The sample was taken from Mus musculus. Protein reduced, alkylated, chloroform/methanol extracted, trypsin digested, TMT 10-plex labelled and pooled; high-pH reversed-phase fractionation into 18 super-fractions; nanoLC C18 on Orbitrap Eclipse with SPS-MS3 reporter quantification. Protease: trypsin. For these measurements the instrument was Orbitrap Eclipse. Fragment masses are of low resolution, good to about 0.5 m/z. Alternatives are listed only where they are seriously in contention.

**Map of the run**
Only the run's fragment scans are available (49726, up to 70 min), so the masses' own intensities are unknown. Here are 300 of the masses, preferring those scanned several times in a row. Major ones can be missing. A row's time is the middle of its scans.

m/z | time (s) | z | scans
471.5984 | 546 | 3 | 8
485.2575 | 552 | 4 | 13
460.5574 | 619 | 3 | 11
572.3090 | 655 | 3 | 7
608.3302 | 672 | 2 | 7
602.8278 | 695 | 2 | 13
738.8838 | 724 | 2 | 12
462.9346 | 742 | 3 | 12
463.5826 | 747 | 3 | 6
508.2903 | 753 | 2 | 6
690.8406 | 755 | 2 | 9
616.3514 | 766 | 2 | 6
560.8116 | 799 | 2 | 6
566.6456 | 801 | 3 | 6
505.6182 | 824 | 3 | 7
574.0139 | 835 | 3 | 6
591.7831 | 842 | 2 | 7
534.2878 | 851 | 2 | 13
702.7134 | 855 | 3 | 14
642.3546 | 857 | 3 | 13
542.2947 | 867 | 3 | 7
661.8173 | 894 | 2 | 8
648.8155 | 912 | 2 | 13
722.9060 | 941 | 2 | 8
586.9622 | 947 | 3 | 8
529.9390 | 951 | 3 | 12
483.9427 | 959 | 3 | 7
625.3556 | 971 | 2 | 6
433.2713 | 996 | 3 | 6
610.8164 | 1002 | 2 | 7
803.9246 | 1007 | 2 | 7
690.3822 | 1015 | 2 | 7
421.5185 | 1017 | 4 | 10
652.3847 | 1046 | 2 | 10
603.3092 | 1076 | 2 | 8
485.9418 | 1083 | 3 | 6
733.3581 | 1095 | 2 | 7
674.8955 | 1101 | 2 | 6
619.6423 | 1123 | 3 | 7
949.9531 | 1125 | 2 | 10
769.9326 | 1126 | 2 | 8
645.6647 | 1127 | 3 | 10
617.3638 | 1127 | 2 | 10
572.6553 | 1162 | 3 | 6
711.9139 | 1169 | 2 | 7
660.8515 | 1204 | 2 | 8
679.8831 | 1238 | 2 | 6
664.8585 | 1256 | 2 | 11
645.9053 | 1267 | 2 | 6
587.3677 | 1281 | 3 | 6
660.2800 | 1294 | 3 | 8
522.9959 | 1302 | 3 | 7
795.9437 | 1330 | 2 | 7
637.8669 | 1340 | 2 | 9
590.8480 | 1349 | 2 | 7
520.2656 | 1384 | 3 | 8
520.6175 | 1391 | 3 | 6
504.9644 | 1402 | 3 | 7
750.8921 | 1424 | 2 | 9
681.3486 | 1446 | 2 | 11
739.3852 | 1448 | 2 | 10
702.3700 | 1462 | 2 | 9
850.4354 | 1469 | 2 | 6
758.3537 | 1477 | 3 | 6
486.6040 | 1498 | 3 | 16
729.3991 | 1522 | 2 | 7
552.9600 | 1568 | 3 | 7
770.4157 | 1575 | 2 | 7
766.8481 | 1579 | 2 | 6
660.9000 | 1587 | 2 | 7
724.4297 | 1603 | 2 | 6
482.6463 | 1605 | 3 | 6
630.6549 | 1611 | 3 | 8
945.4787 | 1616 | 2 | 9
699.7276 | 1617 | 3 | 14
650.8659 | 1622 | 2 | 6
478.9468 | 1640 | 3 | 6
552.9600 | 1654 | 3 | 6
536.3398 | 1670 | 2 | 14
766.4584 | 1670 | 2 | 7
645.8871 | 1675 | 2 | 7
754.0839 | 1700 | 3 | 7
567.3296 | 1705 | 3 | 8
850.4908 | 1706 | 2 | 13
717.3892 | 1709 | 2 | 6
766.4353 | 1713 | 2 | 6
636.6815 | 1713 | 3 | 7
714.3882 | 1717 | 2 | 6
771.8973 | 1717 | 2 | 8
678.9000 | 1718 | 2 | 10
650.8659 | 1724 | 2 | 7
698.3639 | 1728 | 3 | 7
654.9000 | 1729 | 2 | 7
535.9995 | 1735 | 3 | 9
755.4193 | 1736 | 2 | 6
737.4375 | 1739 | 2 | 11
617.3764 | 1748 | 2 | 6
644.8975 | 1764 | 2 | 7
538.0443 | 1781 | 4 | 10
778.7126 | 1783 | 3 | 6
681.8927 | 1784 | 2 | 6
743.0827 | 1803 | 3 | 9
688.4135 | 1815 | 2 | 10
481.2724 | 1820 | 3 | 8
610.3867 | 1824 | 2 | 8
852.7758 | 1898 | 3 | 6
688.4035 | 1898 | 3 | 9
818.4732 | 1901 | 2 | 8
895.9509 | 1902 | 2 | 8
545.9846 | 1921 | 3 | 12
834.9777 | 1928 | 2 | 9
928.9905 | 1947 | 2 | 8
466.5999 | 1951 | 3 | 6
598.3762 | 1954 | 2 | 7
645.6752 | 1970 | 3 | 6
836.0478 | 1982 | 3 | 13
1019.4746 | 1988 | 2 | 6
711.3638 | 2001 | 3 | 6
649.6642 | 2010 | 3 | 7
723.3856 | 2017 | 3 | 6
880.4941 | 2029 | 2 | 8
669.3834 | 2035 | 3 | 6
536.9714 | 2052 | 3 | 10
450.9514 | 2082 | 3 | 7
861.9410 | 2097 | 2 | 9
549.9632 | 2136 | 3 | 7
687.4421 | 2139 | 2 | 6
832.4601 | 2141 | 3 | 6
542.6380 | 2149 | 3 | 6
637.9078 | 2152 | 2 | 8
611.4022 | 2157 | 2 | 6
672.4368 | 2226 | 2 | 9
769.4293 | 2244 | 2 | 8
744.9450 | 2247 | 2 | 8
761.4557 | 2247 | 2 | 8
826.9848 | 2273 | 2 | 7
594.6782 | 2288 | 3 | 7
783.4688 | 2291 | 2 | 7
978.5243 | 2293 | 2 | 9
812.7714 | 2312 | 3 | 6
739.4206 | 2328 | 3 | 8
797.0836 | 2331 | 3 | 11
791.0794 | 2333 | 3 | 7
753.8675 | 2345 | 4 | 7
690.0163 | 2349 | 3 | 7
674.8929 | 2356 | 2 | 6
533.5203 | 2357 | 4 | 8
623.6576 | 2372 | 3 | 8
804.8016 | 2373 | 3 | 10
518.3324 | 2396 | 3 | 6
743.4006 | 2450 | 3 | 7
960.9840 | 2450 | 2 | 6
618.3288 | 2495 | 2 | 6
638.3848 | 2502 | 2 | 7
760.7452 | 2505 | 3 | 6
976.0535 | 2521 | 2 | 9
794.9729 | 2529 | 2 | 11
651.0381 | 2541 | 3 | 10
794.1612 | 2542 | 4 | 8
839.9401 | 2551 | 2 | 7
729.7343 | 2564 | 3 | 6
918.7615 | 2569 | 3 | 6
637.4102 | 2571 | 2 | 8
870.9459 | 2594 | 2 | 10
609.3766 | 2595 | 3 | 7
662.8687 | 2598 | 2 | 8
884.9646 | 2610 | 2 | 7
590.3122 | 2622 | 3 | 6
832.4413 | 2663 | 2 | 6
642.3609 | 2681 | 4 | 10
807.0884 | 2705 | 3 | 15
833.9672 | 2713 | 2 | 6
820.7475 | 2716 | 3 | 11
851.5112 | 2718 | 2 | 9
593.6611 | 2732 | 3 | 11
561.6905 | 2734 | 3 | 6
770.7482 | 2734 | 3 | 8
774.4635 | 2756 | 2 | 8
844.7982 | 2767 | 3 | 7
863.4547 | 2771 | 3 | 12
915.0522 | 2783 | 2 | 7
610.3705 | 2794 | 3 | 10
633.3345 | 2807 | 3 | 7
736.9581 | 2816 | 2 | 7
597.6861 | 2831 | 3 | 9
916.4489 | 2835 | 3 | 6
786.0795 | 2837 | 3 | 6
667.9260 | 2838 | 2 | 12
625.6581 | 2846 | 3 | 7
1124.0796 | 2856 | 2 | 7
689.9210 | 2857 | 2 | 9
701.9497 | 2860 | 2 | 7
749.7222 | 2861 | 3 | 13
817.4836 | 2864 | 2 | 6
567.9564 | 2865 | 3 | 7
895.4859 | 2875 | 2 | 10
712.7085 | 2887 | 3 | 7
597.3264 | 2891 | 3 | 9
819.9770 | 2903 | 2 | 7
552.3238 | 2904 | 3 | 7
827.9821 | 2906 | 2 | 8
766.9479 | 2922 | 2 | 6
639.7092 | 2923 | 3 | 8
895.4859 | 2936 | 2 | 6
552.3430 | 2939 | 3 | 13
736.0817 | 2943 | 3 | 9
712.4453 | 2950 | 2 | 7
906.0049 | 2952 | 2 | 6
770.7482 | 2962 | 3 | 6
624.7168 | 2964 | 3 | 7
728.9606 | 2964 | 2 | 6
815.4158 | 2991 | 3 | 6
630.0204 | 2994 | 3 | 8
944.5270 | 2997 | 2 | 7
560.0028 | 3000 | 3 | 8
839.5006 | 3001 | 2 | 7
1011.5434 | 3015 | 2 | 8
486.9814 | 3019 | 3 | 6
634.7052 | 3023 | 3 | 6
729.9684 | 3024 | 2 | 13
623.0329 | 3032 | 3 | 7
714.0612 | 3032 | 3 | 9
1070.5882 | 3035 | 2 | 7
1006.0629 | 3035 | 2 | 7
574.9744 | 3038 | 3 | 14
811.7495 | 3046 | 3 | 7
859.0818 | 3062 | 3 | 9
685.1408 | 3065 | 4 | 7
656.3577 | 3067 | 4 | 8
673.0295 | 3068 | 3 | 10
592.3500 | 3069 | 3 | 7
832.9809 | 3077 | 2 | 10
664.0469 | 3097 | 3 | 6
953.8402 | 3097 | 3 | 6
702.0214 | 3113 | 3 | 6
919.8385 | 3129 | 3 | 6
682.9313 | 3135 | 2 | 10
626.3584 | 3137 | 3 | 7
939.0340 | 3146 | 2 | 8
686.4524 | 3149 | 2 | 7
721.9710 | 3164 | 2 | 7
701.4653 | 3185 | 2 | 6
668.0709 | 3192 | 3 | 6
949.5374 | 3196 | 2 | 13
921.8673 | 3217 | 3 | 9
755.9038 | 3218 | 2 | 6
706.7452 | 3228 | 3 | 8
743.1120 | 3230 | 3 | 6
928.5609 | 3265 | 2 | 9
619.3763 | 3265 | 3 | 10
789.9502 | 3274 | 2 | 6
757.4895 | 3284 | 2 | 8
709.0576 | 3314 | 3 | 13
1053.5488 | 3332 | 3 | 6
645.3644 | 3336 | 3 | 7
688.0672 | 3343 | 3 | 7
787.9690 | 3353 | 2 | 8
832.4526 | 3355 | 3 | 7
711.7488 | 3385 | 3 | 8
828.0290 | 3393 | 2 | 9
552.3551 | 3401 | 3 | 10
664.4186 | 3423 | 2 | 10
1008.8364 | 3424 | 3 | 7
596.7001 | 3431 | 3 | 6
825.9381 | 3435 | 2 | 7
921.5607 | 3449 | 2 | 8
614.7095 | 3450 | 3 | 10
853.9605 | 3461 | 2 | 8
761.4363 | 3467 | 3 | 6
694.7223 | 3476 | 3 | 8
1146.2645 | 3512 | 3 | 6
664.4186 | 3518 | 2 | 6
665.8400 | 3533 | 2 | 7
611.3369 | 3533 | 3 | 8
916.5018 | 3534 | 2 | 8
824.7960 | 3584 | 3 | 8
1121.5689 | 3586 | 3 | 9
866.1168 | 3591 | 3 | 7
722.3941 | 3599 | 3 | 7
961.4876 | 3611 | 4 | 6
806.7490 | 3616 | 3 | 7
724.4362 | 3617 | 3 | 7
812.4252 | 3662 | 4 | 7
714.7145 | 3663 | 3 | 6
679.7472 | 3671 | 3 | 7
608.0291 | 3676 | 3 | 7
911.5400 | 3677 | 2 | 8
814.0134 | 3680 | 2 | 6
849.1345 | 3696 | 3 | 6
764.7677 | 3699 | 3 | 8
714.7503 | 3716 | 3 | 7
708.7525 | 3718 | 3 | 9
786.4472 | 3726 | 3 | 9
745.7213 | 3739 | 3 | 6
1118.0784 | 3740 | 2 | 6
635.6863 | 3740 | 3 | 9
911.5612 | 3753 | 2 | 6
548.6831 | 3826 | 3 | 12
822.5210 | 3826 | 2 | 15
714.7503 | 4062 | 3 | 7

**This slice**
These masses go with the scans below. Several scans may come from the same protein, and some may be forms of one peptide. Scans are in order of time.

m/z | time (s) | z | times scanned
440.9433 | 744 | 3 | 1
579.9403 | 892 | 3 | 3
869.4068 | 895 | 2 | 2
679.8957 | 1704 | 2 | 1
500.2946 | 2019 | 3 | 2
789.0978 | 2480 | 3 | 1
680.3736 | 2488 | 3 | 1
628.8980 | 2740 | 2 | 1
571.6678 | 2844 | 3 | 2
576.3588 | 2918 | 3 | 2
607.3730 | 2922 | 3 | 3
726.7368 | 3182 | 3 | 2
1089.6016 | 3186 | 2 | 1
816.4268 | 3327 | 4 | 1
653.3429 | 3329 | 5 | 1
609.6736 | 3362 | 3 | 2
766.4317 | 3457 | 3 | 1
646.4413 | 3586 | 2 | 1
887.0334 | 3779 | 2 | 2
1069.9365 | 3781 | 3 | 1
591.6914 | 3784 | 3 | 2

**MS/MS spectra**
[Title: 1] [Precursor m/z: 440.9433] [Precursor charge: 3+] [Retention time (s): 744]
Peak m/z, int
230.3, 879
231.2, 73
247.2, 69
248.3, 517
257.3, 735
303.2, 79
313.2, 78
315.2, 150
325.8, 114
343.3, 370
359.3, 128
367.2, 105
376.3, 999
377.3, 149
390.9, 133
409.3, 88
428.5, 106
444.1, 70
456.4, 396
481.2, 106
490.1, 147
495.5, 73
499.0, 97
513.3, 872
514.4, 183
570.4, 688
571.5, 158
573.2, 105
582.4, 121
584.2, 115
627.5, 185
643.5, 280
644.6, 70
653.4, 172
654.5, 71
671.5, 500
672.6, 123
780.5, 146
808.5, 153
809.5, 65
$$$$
Peak identities:
257.3 → y2^2
315.2 → a1
325.8 → y3^2
343.3 → b1
359.3 → y1-17
367.2 → y4-18^2
376.3 → y1
377.3 → y1 iso1
456.4 → b2
490.1 → y6^2
513.3 → y2
514.4 → y2 iso1
570.4 → b3
571.5 → b3 iso1
653.4 → b4-18
671.5 → b4
672.6 → b4 iso1
808.5 → b5
809.5 → b5 iso1
Top candidate: [TMT6plex]-LLNTHHK[TMT6plex]
Match confidence: 0.99
Source protein: Stromal cell-derived factor 2-like protein 1 (Sdf2l1, Q9ESP1)

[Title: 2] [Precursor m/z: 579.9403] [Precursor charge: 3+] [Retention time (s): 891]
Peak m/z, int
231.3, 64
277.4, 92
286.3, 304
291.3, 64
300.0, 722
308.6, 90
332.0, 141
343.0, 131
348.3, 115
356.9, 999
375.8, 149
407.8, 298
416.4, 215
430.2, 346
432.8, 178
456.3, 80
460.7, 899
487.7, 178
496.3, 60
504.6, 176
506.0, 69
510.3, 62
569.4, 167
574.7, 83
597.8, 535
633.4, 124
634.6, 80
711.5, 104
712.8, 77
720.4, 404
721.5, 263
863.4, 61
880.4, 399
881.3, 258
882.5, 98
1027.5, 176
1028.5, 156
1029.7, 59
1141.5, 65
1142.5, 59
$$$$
Peak identities:
430.2 → b5^2
504.6 → y4
569.4 → a3
633.4 → y5
711.5 → b4
720.4 → y6
863.4 → y7-17
880.4 → y7
881.3 → y7 iso1
1027.5 → y8
1141.5 → y9
1142.5 → y9 iso1
Top candidate: [TMT6plex]-TEHNFC[Carbamidomethyl]SEETVR
Match confidence: 0.99
Source protein: Inactive pancreatic lipase-related protein 1 (Pnliprp1, Q5BKQ4)

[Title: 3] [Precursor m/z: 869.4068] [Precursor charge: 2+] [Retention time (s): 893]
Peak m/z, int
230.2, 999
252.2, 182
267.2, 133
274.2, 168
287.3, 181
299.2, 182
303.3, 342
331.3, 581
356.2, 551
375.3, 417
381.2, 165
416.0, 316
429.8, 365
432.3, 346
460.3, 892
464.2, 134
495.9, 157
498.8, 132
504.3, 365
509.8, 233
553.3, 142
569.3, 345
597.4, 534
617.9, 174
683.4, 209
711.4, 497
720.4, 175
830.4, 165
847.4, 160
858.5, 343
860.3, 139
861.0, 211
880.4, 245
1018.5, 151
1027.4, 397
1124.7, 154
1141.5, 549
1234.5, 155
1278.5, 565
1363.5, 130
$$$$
The same neutral mass as scan 2, at another charge and at about the same time. Shared peaks include scan 2's b4, y4, y6, y7, y8 and y9.
Peak identities:
274.2 → y2
303.3 → a1
331.3 → b1
375.3 → y3
432.3 → a2
460.3 → b2
504.3 → y4
509.8 → b6^2
553.3 → b7^2
569.3 → a3
597.4 → b3
617.9 → b8^2
683.4 → a4
711.4 → b4
720.4 → y6
830.4 → a5
858.5 → b5
860.3 → parent-18^2
880.4 → y7
1018.5 → b6
1027.4 → y8
1141.5 → y9
1234.5 → b8
1278.5 → y10
1363.5 → b9
Top candidate: [TMT6plex]-TEHNFC[Carbamidomethyl]SEETVR
Match confidence: 0.99
Source protein: Inactive pancreatic lipase-related protein 1 (Pnliprp1, Q5BKQ4)

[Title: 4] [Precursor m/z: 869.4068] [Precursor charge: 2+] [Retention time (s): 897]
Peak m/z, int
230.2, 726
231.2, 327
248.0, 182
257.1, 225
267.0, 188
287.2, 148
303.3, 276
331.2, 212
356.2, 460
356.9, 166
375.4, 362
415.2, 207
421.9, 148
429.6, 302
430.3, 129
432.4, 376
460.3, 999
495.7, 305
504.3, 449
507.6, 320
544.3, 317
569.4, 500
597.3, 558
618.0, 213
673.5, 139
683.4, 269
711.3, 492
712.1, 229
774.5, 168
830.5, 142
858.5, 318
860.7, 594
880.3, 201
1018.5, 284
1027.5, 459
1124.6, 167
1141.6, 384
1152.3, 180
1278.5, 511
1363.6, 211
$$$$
Same precursor as scan 3 and at about the same time. The peaks in common include scan 3's b8^2, b9, y3, y4, y7, y8, y9 and y10.
Peak identities:
257.1 → y2-17
303.3 → a1
331.2 → b1
375.4 → y3
432.4 → a2
460.3 → b2
504.3 → y4
569.4 → a3
597.3 → b3
618.0 → b8^2
673.5 → b9-18^2
683.4 → a4
711.3 → b4
712.1 → b4 iso1
830.5 → a5
858.5 → b5
860.7 → parent-18^2
880.3 → y7
1018.5 → b6
1027.5 → y8
1141.6 → y9
1278.5 → y10
1363.6 → b9
Top candidate: [TMT6plex]-TEHNFC[Carbamidomethyl]SEETVR
Match confidence: 0.99
Source protein: Inactive pancreatic lipase-related protein 1 (Pnliprp1, Q5BKQ4)

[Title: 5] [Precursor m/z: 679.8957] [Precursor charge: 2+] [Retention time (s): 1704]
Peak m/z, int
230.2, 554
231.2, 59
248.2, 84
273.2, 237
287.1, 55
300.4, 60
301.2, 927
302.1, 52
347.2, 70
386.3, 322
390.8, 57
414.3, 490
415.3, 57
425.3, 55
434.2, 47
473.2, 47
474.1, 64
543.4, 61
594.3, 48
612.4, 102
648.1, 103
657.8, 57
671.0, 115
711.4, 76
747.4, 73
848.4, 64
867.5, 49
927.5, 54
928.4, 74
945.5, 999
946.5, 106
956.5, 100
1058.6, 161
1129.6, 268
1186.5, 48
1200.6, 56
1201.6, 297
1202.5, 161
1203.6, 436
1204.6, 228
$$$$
Peak identities:
273.2 → a1
287.1 → y2-17
301.2 → b1
386.3 → a2
414.3 → b2
415.3 → b2 iso1
473.2 → y9^2
543.4 → y5-18
594.3 → b4-18
612.4 → b4
671.0 → parent-18^2
711.4 → b5
747.4 → y7
848.4 → y8
867.5 → b7-18
927.5 → y9-18
945.5 → y9
946.5 → y9 iso1
956.5 → b8
1058.6 → y10
Top candidate: [TMT6plex]-AIPTVSSAVER
Match confidence: 0.99
Source protein: Indoleamine 2,3-dioxygenase 1 (Ido1, P28776)

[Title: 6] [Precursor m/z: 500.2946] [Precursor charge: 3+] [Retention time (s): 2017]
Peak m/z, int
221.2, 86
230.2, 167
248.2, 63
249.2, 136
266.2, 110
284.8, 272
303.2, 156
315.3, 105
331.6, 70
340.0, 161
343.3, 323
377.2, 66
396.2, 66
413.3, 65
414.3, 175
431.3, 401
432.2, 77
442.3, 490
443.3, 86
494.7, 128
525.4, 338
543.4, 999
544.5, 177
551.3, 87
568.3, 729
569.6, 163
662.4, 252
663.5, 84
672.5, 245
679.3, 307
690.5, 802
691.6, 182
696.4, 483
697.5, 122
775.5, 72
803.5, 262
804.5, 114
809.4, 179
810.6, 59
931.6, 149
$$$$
Peak identities:
284.8 → y4^2
303.2 → y2
315.3 → a1
343.3 → b1
396.2 → y6-18^2
413.3 → y3-18
414.3 → a2 or y3-17
431.3 → y3
432.2 → y3 iso1
442.3 → b2
443.3 → b2 iso1
494.7 → parent-18^3
525.4 → b3-18
543.4 → b3
544.5 → b3 iso1
551.3 → y4-17
568.3 → y4
672.5 → b4-18
690.5 → b4
691.6 → b4 iso1
696.4 → y5
697.5 → y5 iso1
775.5 → a5
803.5 → b5
804.5 → b5 iso1
809.4 → y6
810.6 → y6 iso1
931.6 → b6
Top candidate: [TMT6plex]-LVTFLQHQQR
Match confidence: 0.99
Source protein: 1-phosphatidylinositol 4,5-bisphosphate phosphodiesterase delta-1 (Plcd1, Q8R3B1)

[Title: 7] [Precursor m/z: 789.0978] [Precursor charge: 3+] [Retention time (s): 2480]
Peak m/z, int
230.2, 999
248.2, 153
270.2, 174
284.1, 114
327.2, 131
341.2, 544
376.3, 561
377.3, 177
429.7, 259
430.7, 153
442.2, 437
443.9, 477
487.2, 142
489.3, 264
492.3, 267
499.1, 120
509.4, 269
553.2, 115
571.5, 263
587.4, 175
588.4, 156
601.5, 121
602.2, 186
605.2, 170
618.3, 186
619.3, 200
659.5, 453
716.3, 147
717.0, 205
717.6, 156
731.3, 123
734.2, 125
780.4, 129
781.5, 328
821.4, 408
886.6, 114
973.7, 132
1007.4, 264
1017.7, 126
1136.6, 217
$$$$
Peak identities:
376.3 → y1
377.3 → y1 iso1
443.9 → b4^2
487.2 → y2-18
509.4 → b5^2
587.4 → b1
602.2 → b6^2 or y3-17
619.3 → y3
659.5 → b7^2
716.3 → b8^2 or y4-18
734.2 → y4
821.4 → y5
886.6 → b4
1017.7 → b5
Top candidate: [TMT6plex]-K[TMT6plex]LGEMWNNLSDNEK[TMT6plex]
Match confidence: 0.99
Source protein: High mobility group protein B3 (Hmgb3, O54879)

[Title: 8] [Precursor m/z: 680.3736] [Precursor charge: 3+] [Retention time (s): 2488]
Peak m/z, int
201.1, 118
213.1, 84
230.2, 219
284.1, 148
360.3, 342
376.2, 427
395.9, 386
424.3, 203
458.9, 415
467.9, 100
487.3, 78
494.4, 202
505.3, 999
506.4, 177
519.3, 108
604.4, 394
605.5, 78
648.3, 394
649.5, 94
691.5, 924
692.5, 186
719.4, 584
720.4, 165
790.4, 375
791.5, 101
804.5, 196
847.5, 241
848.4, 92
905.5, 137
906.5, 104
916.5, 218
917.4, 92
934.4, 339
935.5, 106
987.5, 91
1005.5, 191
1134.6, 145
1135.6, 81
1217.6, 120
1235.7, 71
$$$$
Peak identities:
360.3 → b5^2
376.2 → y1
395.9 → b6^2
424.3 → b7^2
458.9 → b8-18^2
467.9 → b8^2
487.3 → y2-18
494.4 → b9-18^2
505.3 → y2
506.4 → y2 iso1
519.3 → b3
604.4 → y3
605.5 → y3 iso1
648.3 → b4
649.5 → b4 iso1
691.5 → y4
692.5 → y4 iso1
719.4 → b5
720.4 → b5 iso1
790.4 → b6
791.5 → b6 iso1
804.5 → y5
847.5 → b7
848.4 → b7 iso1
905.5 → y6
916.5 → b8-18
917.4 → b8-18 iso1
934.4 → b8
935.5 → b8 iso1
987.5 → b9-18
1005.5 → b9
1134.6 → b10
1135.6 → b10 iso1
1217.6 → b11-18
1235.7 → b11
Top candidate: [TMT6plex]-AFAEAAGSAETLSVEK[TMT6plex]
Match confidence: 0.99
Source protein: 1-phosphatidylinositol 4,5-bisphosphate phosphodiesterase delta-1 (Plcd1, Q8R3B1)

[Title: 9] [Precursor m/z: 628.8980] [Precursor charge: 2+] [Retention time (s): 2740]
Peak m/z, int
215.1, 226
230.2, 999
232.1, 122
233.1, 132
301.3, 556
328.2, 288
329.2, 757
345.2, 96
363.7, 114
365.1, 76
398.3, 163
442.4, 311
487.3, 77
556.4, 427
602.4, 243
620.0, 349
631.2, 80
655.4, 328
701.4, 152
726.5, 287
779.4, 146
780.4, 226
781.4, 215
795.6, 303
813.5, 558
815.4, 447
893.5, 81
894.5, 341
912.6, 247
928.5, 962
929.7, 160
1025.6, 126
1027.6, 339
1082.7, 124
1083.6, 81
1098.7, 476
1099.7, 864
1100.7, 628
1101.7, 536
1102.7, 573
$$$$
Peak identities:
215.1 → y2-17
232.1 → y2
301.3 → a1
328.2 → y3-17
329.2 → b1
345.2 → y3
442.4 → b2
556.4 → b3
602.4 → y6
620.0 → parent-18^2
655.4 → b4
701.4 → y7
726.5 → b5
813.5 → b6
815.4 → y8
912.6 → b7
928.5 → y9
929.7 → y9 iso1
1025.6 → b8
1082.7 → b9
1083.6 → b9 iso1
Top candidate: [TMT6plex]-VINVASVLGR
Match confidence: 0.99
Source protein: Cis-retinol/androgen dehydrogenase type 3 (Rdh9, Q8K5C8)

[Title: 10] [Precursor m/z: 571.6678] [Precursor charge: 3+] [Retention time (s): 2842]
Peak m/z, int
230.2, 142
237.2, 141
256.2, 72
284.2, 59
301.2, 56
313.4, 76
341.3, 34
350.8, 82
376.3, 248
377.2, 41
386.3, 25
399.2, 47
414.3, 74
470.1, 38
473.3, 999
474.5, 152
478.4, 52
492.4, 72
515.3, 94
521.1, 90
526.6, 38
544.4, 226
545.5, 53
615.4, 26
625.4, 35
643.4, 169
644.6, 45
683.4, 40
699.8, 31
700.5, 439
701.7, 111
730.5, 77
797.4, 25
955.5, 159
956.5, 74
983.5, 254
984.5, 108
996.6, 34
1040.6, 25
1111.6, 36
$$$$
Peak identities:
237.2 → y2^2
301.2 → b1
350.8 → b5^2
376.3 → y1
377.2 → y1 iso1
386.3 → a2
399.2 → b6^2
414.3 → b2
473.3 → y2
474.5 → y2 iso1
492.4 → b7^2
515.3 → b3
544.4 → y3
545.5 → y3 iso1
615.4 → a4
625.4 → b4-18
643.4 → b4
644.6 → b4 iso1
683.4 → b5-17
700.5 → b5
730.5 → y4
797.4 → b6
955.5 → a7
983.5 → b7
984.5 → b7 iso1
996.6 → y6-17
Top candidate: [TMT6plex]-ALTQGPWWAPK[TMT6plex]
Match confidence: 0.99
Source protein: 1-phosphatidylinositol 4,5-bisphosphate phosphodiesterase delta-1 (Plcd1, Q8R3B1)

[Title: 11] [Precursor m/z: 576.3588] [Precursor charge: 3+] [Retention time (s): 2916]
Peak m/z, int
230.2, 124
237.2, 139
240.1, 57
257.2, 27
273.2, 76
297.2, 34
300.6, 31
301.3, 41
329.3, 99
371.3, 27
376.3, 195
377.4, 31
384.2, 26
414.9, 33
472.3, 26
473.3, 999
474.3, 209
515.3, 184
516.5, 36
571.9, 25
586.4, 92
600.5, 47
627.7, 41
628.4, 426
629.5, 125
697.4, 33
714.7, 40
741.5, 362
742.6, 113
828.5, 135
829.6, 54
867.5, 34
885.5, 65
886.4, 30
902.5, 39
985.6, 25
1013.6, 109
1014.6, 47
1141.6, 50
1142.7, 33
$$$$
Peak identities:
237.2 → y2^2
301.3 → a1
329.3 → b1
376.3 → y1
377.4 → y1 iso1
414.9 → b5^2
473.3 → y2
474.3 → y2 iso1
515.3 → b2
516.5 → b2 iso1
586.4 → y3
600.5 → a3
628.4 → b3
629.5 → b3 iso1
697.4 → y4-17
741.5 → b4
742.6 → b4 iso1
828.5 → b5
829.6 → b5 iso1
867.5 → b6-18
885.5 → b6
886.4 → b6 iso1
1013.6 → b7
1014.6 → b7 iso1
1141.6 → b8
1142.7 → b8 iso1
Top candidate: [TMT6plex]-VWIISGQQLPK[TMT6plex]
Match confidence: 0.99
Source protein: 1-phosphatidylinositol 4,5-bisphosphate phosphodiesterase delta-1 (Plcd1, Q8R3B1)

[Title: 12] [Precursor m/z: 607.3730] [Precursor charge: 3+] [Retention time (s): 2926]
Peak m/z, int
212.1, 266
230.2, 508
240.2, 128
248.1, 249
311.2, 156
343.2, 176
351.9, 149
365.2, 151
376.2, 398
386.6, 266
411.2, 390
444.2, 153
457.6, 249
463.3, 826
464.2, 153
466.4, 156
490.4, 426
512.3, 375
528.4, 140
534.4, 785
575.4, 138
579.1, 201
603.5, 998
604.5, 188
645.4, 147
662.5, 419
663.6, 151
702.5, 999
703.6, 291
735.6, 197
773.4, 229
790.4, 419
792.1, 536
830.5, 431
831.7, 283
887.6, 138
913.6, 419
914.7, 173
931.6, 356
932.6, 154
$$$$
Peak identities:
343.2 → b1
351.9 → b4^2
376.2 → y1
463.3 → y2
464.2 → y2 iso1
466.4 → b6^2
490.4 → b2
534.4 → y3
575.4 → a3
603.5 → b3
604.5 → b3 iso1
645.4 → y4-17
662.5 → y4
663.6 → y4 iso1
702.5 → b4
703.6 → b4 iso1
773.4 → y5-17
790.4 → y5
830.5 → b5
831.7 → b5 iso1
931.6 → b6
932.6 → b6 iso1
Top candidate: [TMT6plex]-LFLVQTVQQASK[TMT6plex]
Match confidence: 0.99
Source protein: Latexin (Lxn, P70202)

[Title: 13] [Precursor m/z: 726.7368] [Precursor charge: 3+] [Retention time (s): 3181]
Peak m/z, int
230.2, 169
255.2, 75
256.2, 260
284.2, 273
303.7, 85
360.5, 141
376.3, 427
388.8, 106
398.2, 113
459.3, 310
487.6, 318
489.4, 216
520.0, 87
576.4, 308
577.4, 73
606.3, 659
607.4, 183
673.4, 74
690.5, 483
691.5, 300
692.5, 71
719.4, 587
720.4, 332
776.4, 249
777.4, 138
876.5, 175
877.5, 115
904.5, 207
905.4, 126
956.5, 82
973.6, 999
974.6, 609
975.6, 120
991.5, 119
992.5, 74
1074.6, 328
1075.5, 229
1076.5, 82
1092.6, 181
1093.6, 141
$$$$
Peak identities:
230.2 → b2^2
303.7 → b3^2
376.3 → y1
388.8 → b5^2
459.3 → b2
487.6 → y6^2 or b7-18^2
489.4 → y2
576.4 → y3
577.4 → y3 iso1
606.3 → b3
607.4 → b3 iso1
673.4 → y4-17
690.5 → y4
719.4 → b4
720.4 → b4 iso1
776.4 → b5
777.4 → b5 iso1
876.5 → y5
877.5 → y5 iso1
904.5 → b6
905.4 → b6 iso1
956.5 → y6-17
973.6 → y6
974.6 → y6 iso1
991.5 → b7
992.5 → b7 iso1
1074.6 → b8-18
1075.5 → b8-18 iso1
1092.6 → b8
1093.6 → b8 iso1
Top candidate: [TMT6plex]-NDFIGQSTIPWNSLK[TMT6plex]
Match confidence: 0.99
Source protein: 1-phosphatidylinositol 4,5-bisphosphate phosphodiesterase delta-1 (Plcd1, Q8R3B1)

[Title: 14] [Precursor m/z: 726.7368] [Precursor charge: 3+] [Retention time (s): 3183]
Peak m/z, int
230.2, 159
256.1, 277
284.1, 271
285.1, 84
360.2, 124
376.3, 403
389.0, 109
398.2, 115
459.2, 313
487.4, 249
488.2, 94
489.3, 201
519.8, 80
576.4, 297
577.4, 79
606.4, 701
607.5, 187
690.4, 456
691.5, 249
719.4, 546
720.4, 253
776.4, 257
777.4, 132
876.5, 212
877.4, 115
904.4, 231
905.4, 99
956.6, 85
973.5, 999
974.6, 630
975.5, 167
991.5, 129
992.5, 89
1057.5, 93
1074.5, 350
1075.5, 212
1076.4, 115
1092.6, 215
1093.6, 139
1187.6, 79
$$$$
Same precursor as scan 13 and at about the same time. The peaks in common include scan 13's b7, b8, y1, y2, y3, y4, y5 and y6.
Peak identities:
230.2 → b2^2
360.2 → b4^2
376.3 → y1
459.2 → b2
487.4 → y6^2 or b7-18^2
489.3 → y2
576.4 → y3
577.4 → y3 iso1
606.4 → b3
607.5 → b3 iso1
690.4 → y4
691.5 → y4 iso1
719.4 → b4
720.4 → b4 iso1
776.4 → b5
777.4 → b5 iso1
876.5 → y5
877.4 → y5 iso1
904.4 → b6
905.4 → b6 iso1
956.6 → y6-17
973.5 → y6
974.6 → y6 iso1
991.5 → b7
992.5 → b7 iso1
1074.5 → b8-18
1075.5 → b8-18 iso1
1092.6 → b8
1093.6 → b8 iso1
Top candidate: [TMT6plex]-NDFIGQSTIPWNSLK[TMT6plex]
Match confidence: 0.99
Source protein: 1-phosphatidylinositol 4,5-bisphosphate phosphodiesterase delta-1 (Plcd1, Q8R3B1)

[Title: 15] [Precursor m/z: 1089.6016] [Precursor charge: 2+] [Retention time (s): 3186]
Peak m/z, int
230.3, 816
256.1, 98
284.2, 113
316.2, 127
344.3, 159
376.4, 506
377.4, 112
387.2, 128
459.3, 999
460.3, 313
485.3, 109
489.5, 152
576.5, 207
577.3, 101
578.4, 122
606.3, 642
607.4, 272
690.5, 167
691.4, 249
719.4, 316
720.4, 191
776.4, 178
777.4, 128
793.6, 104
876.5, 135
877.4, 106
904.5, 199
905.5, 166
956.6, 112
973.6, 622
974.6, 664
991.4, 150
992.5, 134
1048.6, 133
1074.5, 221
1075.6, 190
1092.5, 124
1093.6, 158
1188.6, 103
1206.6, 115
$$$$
Same neutral mass as scan 13, at another charge and at about the same time. Shared peaks include that scan's b7, b8, y1, y2, y3, y4, y5 and y6.
Peak identities:
316.2 → a1
344.3 → b1
376.4 → y1
377.4 → y1 iso1
459.3 → b2
460.3 → b2 iso1
489.5 → y2
576.5 → y3
577.3 → y3 iso1
578.4 → a3
606.3 → b3
607.4 → b3 iso1
690.5 → y4
691.4 → a4
719.4 → b4
720.4 → b4 iso1
776.4 → b5
876.5 → y5
904.5 → b6
956.6 → y6-17
973.6 → y6
991.4 → b7
1074.5 → b8-18
1092.5 → b8
1188.6 → b9-17
Top candidate: [TMT6plex]-NDFIGQSTIPWNSLK[TMT6plex]
Match confidence: 0.99
Source protein: 1-phosphatidylinositol 4,5-bisphosphate phosphodiesterase delta-1 (Plcd1, Q8R3B1)

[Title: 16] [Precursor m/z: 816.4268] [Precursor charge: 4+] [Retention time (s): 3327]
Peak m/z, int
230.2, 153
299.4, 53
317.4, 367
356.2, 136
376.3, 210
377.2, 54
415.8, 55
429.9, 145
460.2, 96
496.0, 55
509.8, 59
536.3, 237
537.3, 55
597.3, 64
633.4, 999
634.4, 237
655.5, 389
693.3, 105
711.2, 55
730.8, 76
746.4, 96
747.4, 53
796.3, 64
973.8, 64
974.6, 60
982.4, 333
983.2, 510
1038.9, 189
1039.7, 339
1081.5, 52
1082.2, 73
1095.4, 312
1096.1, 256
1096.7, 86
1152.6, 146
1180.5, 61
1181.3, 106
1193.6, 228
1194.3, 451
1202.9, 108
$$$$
Relative to scan 3, the neutral mass is about 1524.88 Da heavier. The peaks in common include that scan's b2, b3 and b6^2.
Peak identities:
299.4 → b3^2
317.4 → y3^2
356.2 → b4^2
376.3 → y1
377.2 → y1 iso1
429.9 → b5^2
460.2 → b2
509.8 → b6^2
536.3 → y2
597.3 → b3
633.4 → y3
634.4 → y3 iso1
655.5 → b14^3
693.3 → b4-18
730.8 → b16^3
746.4 → y4
747.4 → y4 iso1
982.4 → b14^2
1038.9 → b15^2
1095.4 → b16^2
1193.6 → b18-18^2
1194.3 → y18-18^2 or b18-17^2
1202.9 → b18^2 or y18^2
Top candidate: [TMT6plex]-TEHNFC[Carbamidomethyl]SEETVREDILLTLLPC[Carbamidomethyl]K[TMT6plex]
Match confidence: 0.99
Source protein: Inactive pancreatic lipase-related protein 1 (Pnliprp1, Q5BKQ4)

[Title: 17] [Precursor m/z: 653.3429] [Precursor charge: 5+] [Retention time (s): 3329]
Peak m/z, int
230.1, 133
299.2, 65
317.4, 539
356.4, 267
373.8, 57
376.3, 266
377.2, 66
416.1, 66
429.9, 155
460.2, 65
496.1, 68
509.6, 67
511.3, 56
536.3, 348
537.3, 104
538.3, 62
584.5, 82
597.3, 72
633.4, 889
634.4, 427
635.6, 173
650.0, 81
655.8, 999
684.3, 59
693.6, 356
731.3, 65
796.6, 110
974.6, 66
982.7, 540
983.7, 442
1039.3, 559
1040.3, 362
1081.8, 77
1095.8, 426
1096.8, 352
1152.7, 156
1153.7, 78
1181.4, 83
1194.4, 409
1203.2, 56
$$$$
Same neutral mass as scan 16, at another charge and at about the same time. Recurring here: scan 16's b14^2, b14^3, b15^2, b16^2, y1, y2, y3 and y3^2.
Peak identities:
299.2 → b3^2
317.4 → y3^2
356.4 → b4^2
373.8 → y4^2
376.3 → y1
377.2 → y1 iso1
429.9 → b5^2
460.2 → b2
509.6 → b6^2
536.3 → y2
537.3 → y2 iso1
597.3 → b3
633.4 → y3
634.4 → y3 iso1
650.0 → parent-18^5
655.8 → b14^3
982.7 → b14^2
1039.3 → b15^2
1095.8 → b16^2
Top candidate: [TMT6plex]-TEHNFC[Carbamidomethyl]SEETVREDILLTLLPC[Carbamidomethyl]K[TMT6plex]
Match confidence: 0.99
Source protein: Inactive pancreatic lipase-related protein 1 (Pnliprp1, Q5BKQ4)

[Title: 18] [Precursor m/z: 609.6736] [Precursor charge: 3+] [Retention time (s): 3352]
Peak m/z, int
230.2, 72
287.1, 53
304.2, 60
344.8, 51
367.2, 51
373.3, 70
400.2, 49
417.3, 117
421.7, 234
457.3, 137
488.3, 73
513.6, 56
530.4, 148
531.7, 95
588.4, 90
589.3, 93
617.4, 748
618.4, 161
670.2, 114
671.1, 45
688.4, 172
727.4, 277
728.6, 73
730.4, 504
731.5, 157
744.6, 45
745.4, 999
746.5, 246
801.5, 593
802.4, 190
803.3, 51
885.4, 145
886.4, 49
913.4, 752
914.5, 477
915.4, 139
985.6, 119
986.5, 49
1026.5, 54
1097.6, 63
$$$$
Peak identities:
287.1 → y2-17
304.2 → y2
344.8 → b4^2
373.3 → b5^2
400.2 → y3-17
417.3 → y3
421.7 → b6^2
457.3 → b7^2
488.3 → b2
530.4 → y4
589.3 → a3
617.4 → y5
618.4 → y5 iso1
670.2 → y13^2 or b4-18
688.4 → b4
727.4 → b5-18
730.4 → y6
731.5 → y6 iso1
745.4 → b5
746.5 → b5 iso1
801.5 → y7
802.4 → y7 iso1
885.4 → a7
913.4 → b7
914.5 → b7 iso1
985.6 → y9
986.5 → y9 iso1
1026.5 → b8
1097.6 → b9
Top candidate: [TMT6plex]-EEEAGPALALSLIER
Match confidence: 0.99
Source protein: 1-phosphatidylinositol 4,5-bisphosphate phosphodiesterase delta-1 (Plcd1, Q8R3B1)

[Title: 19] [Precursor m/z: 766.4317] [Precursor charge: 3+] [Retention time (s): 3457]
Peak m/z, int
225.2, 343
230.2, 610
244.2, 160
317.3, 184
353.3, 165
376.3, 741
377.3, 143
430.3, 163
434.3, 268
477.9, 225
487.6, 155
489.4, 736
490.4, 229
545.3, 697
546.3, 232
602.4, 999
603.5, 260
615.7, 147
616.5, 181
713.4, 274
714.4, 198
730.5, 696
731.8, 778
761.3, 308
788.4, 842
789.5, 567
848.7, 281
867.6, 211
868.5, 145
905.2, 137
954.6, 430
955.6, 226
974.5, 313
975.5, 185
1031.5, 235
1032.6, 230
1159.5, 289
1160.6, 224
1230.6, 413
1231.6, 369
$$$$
Peak identities:
317.3 → b1
376.3 → y1
377.3 → y1 iso1
430.3 → b2
434.3 → y5^2
477.9 → y6^2
489.4 → y2
490.4 → y2 iso1
545.3 → b3
546.3 → b3 iso1
602.4 → y3
603.5 → y3 iso1
615.7 → b9^2
713.4 → y4-17 or b4-18
730.5 → y4
788.4 → b5
848.7 → b13^2
867.6 → y5
868.5 → y5 iso1
905.2 → b14^2
954.6 → y6
955.6 → y6 iso1
974.5 → b6
975.5 → b6 iso1
1031.5 → b7
1159.5 → b8
1160.6 → b8 iso1
1230.6 → b9
1231.6 → b9 iso1
Top candidate: [TMT6plex]-SLDWGWGQAISHQLLK[TMT6plex]
Match confidence: 0.99
Source protein: Meprin A subunit alpha (Mep1a, P28825)

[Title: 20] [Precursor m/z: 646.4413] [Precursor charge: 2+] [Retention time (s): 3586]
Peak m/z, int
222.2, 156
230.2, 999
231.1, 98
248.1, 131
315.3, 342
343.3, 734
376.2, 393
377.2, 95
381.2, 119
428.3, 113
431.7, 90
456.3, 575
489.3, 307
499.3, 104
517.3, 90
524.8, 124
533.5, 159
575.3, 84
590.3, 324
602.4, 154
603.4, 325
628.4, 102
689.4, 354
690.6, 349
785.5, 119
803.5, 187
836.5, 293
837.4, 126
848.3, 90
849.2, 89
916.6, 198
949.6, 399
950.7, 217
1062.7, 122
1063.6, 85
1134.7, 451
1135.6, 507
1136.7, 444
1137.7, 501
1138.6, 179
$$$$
Peak identities:
315.3 → a1
343.3 → b1
376.2 → y1
377.2 → y1 iso1
428.3 → a2
456.3 → b2
489.3 → y2
575.3 → a3
602.4 → y3
603.4 → b3
689.4 → y4
785.5 → b5-18
803.5 → b5
836.5 → y5
837.4 → y5 iso1
916.6 → b6
949.6 → y6
950.7 → y6 iso1
Top candidate: [TMT6plex]-LLFSIIK[TMT6plex]
Match confidence: 0.85
Other candidates: [TMT6plex]-ILFSILK[TMT6plex] - 0.05; [TMT6plex]-IIFSILK[TMT6plex] - 0.05
These differ only by I and L, which have the same mass.
Source protein: Acetyl-coenzyme A transporter 1 (Slc33a1, Q99J27)

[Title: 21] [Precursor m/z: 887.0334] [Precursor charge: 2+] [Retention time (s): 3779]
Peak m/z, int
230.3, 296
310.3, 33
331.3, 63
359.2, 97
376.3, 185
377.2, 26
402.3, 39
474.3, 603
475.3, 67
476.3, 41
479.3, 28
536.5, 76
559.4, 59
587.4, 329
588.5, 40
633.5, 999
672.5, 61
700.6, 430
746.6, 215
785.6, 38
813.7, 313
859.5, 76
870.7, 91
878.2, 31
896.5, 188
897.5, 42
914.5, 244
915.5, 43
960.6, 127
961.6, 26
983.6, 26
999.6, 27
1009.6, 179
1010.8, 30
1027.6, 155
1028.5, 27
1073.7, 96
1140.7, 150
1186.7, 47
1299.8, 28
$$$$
Compared with scan 16, this peptide measures about 1489.63 Da lighter. Shared peaks include scan 16's y1, y2, y3 and y4.
Peak identities:
331.3 → a1
359.2 → b1
376.3 → y1
377.2 → y1 iso1
474.3 → b2
475.3 → b2 iso1
536.5 → y2
559.4 → a3
587.4 → b3
588.5 → b3 iso1
633.5 → y3
672.5 → a4
700.6 → b4
746.6 → y4
813.7 → b5
859.5 → y5
878.2 → parent-18^2
896.5 → b6-18
897.5 → b6-18 iso1
914.5 → b6
915.5 → b6 iso1
960.6 → y6
961.6 → y6 iso1
999.6 → a7
1009.6 → b7-18
1010.8 → b7-18 iso1
1027.6 → b7
1028.5 → b7 iso1
1073.7 → y7
1140.7 → b8
1186.7 → y8
1299.8 → y9
Top candidate: [TMT6plex]-EDILLTLLPC[Carbamidomethyl]K[TMT6plex]
Match confidence: 0.99
Source protein: Inactive pancreatic lipase-related protein 1 (Pnliprp1, Q5BKQ4)

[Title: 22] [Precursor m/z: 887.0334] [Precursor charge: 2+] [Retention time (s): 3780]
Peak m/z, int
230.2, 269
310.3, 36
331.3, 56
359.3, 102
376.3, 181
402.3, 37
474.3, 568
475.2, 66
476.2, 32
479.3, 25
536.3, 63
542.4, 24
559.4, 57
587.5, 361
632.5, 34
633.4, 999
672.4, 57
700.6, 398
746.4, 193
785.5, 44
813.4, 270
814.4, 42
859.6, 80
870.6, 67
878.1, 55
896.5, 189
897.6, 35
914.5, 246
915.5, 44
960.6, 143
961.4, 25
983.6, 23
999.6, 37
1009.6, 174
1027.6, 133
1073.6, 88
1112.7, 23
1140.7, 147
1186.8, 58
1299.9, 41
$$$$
Same precursor as scan 21 and at about the same time. Recurring here: scan 21's y2, y3, y4, y5, y6, y7, y8 and y9.
Peak identities:
331.3 → a1
359.3 → b1
376.3 → y1
474.3 → b2
475.2 → b2 iso1
536.3 → y2
559.4 → a3
587.5 → b3
633.4 → y3
672.4 → a4
700.6 → b4
746.4 → y4
785.5 → a5
813.4 → b5
814.4 → b5 iso1
859.6 → y5
878.1 → parent-18^2
896.5 → b6-18
914.5 → b6
915.5 → b6 iso1
960.6 → y6
961.4 → y6 iso1
999.6 → a7
1009.6 → b7-18
1027.6 → b7
1073.6 → y7
1112.7 → a8
1140.7 → b8
1186.8 → y8
1299.9 → y9
Top candidate: [TMT6plex]-EDILLTLLPC[Carbamidomethyl]K[TMT6plex]
Match confidence: 0.99
Source protein: Inactive pancreatic lipase-related protein 1 (Pnliprp1, Q5BKQ4)

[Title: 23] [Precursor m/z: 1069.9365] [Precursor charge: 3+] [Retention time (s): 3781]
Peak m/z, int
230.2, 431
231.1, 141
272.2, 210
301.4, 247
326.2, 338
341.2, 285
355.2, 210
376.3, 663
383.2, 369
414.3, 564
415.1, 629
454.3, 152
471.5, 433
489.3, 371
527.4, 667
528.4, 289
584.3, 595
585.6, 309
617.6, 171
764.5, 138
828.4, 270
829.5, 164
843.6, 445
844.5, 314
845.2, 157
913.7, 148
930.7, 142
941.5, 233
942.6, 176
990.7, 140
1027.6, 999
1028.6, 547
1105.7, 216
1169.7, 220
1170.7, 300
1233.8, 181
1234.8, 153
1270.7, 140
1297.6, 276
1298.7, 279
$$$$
Peak identities:
341.2 → b5^2
376.3 → y1
414.3 → b2
471.5 → b7^2 or y2-18
489.3 → y2
527.4 → b3
528.4 → b3 iso1
584.3 → b4
617.6 → y3
828.4 → b6
829.5 → b6 iso1
843.6 → y5
930.7 → y6
941.5 → b7
942.6 → b7 iso1
1027.6 → y7
1028.6 → y7 iso1
1169.7 → b9
1297.6 → b10
1298.7 → b10 iso1
Top candidate: [TMT6plex]-AILGPM[Oxidation]LLDQPLDGVTTSLPSPEQLK[TMT6plex]
Match confidence: 0.99
Source protein: 1-phosphatidylinositol 4,5-bisphosphate phosphodiesterase delta-1 (Plcd1, Q8R3B1)

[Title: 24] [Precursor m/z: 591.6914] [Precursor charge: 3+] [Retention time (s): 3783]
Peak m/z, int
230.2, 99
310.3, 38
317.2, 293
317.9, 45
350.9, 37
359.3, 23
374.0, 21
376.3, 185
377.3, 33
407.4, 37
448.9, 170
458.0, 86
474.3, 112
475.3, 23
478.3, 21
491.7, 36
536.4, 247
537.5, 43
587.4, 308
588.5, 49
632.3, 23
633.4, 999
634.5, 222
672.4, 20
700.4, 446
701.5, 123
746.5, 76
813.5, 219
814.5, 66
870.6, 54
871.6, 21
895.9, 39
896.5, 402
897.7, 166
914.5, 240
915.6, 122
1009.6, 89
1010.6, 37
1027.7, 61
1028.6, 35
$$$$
The same neutral mass as scan 21, at another charge and at about the same time. Shared peaks include that scan's b4, b5, b6, b7, y1, y2, y3 and y4.
Peak identities:
317.2 → y3^2
374.0 → y4^2
376.3 → y1
377.3 → y1 iso1
407.4 → b5^2
448.9 → b6-18^2
458.0 → b6^2
474.3 → b2
475.3 → b2 iso1
536.4 → y2
587.4 → b3
588.5 → b3 iso1
633.4 → y3
634.5 → y3 iso1
700.4 → b4
701.5 → b4 iso1
746.5 → y4
813.5 → b5
814.5 → b5 iso1
896.5 → b6-18
897.7 → b6-18 iso1
914.5 → b6
915.6 → b6 iso1
1009.6 → b7-18
1010.6 → b7-18 iso1
1027.7 → b7
1028.6 → b7 iso1
Top candidate: [TMT6plex]-EDILLTLLPC[Carbamidomethyl]K[TMT6plex]
Match confidence: 0.99
Source protein: Inactive pancreatic lipase-related protein 1 (Pnliprp1, Q5BKQ4)

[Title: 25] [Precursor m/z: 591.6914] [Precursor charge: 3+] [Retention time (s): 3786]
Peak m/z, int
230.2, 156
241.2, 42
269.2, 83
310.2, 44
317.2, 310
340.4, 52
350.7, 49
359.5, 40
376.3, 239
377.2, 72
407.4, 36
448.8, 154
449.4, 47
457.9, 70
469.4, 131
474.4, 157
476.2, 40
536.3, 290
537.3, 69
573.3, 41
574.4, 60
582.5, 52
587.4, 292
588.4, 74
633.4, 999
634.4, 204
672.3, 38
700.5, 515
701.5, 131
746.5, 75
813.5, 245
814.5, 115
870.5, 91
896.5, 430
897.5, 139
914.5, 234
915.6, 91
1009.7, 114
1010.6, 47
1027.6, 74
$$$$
Same precursor as scan 24 and at about the same time. Shared peaks include scan 24's b6, b6^2, b7, y1, y2, y3, y3^2 and y4.
Peak identities:
317.2 → y3^2
350.7 → b4^2
376.3 → y1
377.2 → y1 iso1
407.4 → b5^2
448.8 → b6-18^2
457.9 → b6^2
474.4 → b2
536.3 → y2
587.4 → b3
588.4 → b3 iso1
633.4 → y3
634.4 → y3 iso1
700.5 → b4
701.5 → b4 iso1
746.5 → y4
813.5 → b5
814.5 → b5 iso1
896.5 → b6-18
897.5 → b6-18 iso1
914.5 → b6
915.6 → b6 iso1
1009.7 → b7-18
1010.6 → b7-18 iso1
1027.6 → b7
Top candidate: [TMT6plex]-EDILLTLLPC[Carbamidomethyl]K[TMT6plex]
Match confidence: 0.99
Source protein: Inactive pancreatic lipase-related protein 1 (Pnliprp1, Q5BKQ4)

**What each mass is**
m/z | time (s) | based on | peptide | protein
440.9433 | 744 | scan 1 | [TMT6plex]-LLNTHHK[TMT6plex] | Sdf2l1
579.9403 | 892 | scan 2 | [TMT6plex]-TEHNFC[Carbamidomethyl]SEETVR | Pnliprp1
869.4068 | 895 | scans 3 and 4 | [TMT6plex]-TEHNFC[Carbamidomethyl]SEETVR | Pnliprp1
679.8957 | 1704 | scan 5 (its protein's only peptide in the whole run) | [TMT6plex]-AIPTVSSAVER | Ido1 (rests on one peptide)
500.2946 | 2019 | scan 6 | [TMT6plex]-LVTFLQHQQR | Plcd1
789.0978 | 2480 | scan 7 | [TMT6plex]-K[TMT6plex]LGEMWNNLSDNEK[TMT6plex] | Hmgb3
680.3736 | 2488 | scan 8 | [TMT6plex]-AFAEAAGSAETLSVEK[TMT6plex] | Plcd1
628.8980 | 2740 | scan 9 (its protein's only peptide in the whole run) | [TMT6plex]-VINVASVLGR | Rdh9 (rests on one peptide)
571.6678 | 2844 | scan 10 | [TMT6plex]-ALTQGPWWAPK[TMT6plex] | Plcd1
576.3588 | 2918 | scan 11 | [TMT6plex]-VWIISGQQLPK[TMT6plex] | Plcd1
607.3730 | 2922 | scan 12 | [TMT6plex]-LFLVQTVQQASK[TMT6plex] | Lxn
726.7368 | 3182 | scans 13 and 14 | [TMT6plex]-NDFIGQSTIPWNSLK[TMT6plex] | Plcd1
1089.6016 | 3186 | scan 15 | [TMT6plex]-NDFIGQSTIPWNSLK[TMT6plex] | Plcd1
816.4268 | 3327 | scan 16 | [TMT6plex]-TEHNFC[Carbamidomethyl]SEETVREDILLTLLPC[Carbamidomethyl]K[TMT6plex] | Pnliprp1
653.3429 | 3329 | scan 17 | [TMT6plex]-TEHNFC[Carbamidomethyl]SEETVREDILLTLLPC[Carbamidomethyl]K[TMT6plex] | Pnliprp1
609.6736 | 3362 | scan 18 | [TMT6plex]-EEEAGPALALSLIER | Plcd1
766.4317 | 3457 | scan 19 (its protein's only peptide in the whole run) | [TMT6plex]-SLDWGWGQAISHQLLK[TMT6plex] | Mep1a (rests on one peptide)
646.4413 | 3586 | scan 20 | [TMT6plex]-LLFSIIK[TMT6plex] | Slc33a1
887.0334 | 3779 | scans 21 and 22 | [TMT6plex]-EDILLTLLPC[Carbamidomethyl]K[TMT6plex] | Pnliprp1
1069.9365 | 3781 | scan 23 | [TMT6plex]-AILGPM[Oxidation]LLDQPLDGVTTSLPSPEQLK[TMT6plex] | Plcd1
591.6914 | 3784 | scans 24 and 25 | [TMT6plex]-EDILLTLLPC[Carbamidomethyl]K[TMT6plex] | Pnliprp1

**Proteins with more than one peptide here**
- Scans 2, 3, 4, 16, 17, 21, 22, 24 and 25: 3 peptides of Inactive pancreatic lipase-related protein 1 (Pnliprp1, Q5BKQ4). These scans cover residues 446-468 of its 473 residues.
- Scans 6, 8, 10, 11, 13, 14, 15, 18 and 23: 7 peptides of 1-phosphatidylinositol 4,5-bisphosphate phosphodiesterase delta-1 (Plcd1, Q8R3B1). These scans cover residues 217-257, 407-432, 619-629, 633-643 and 713-727 of its 756 residues.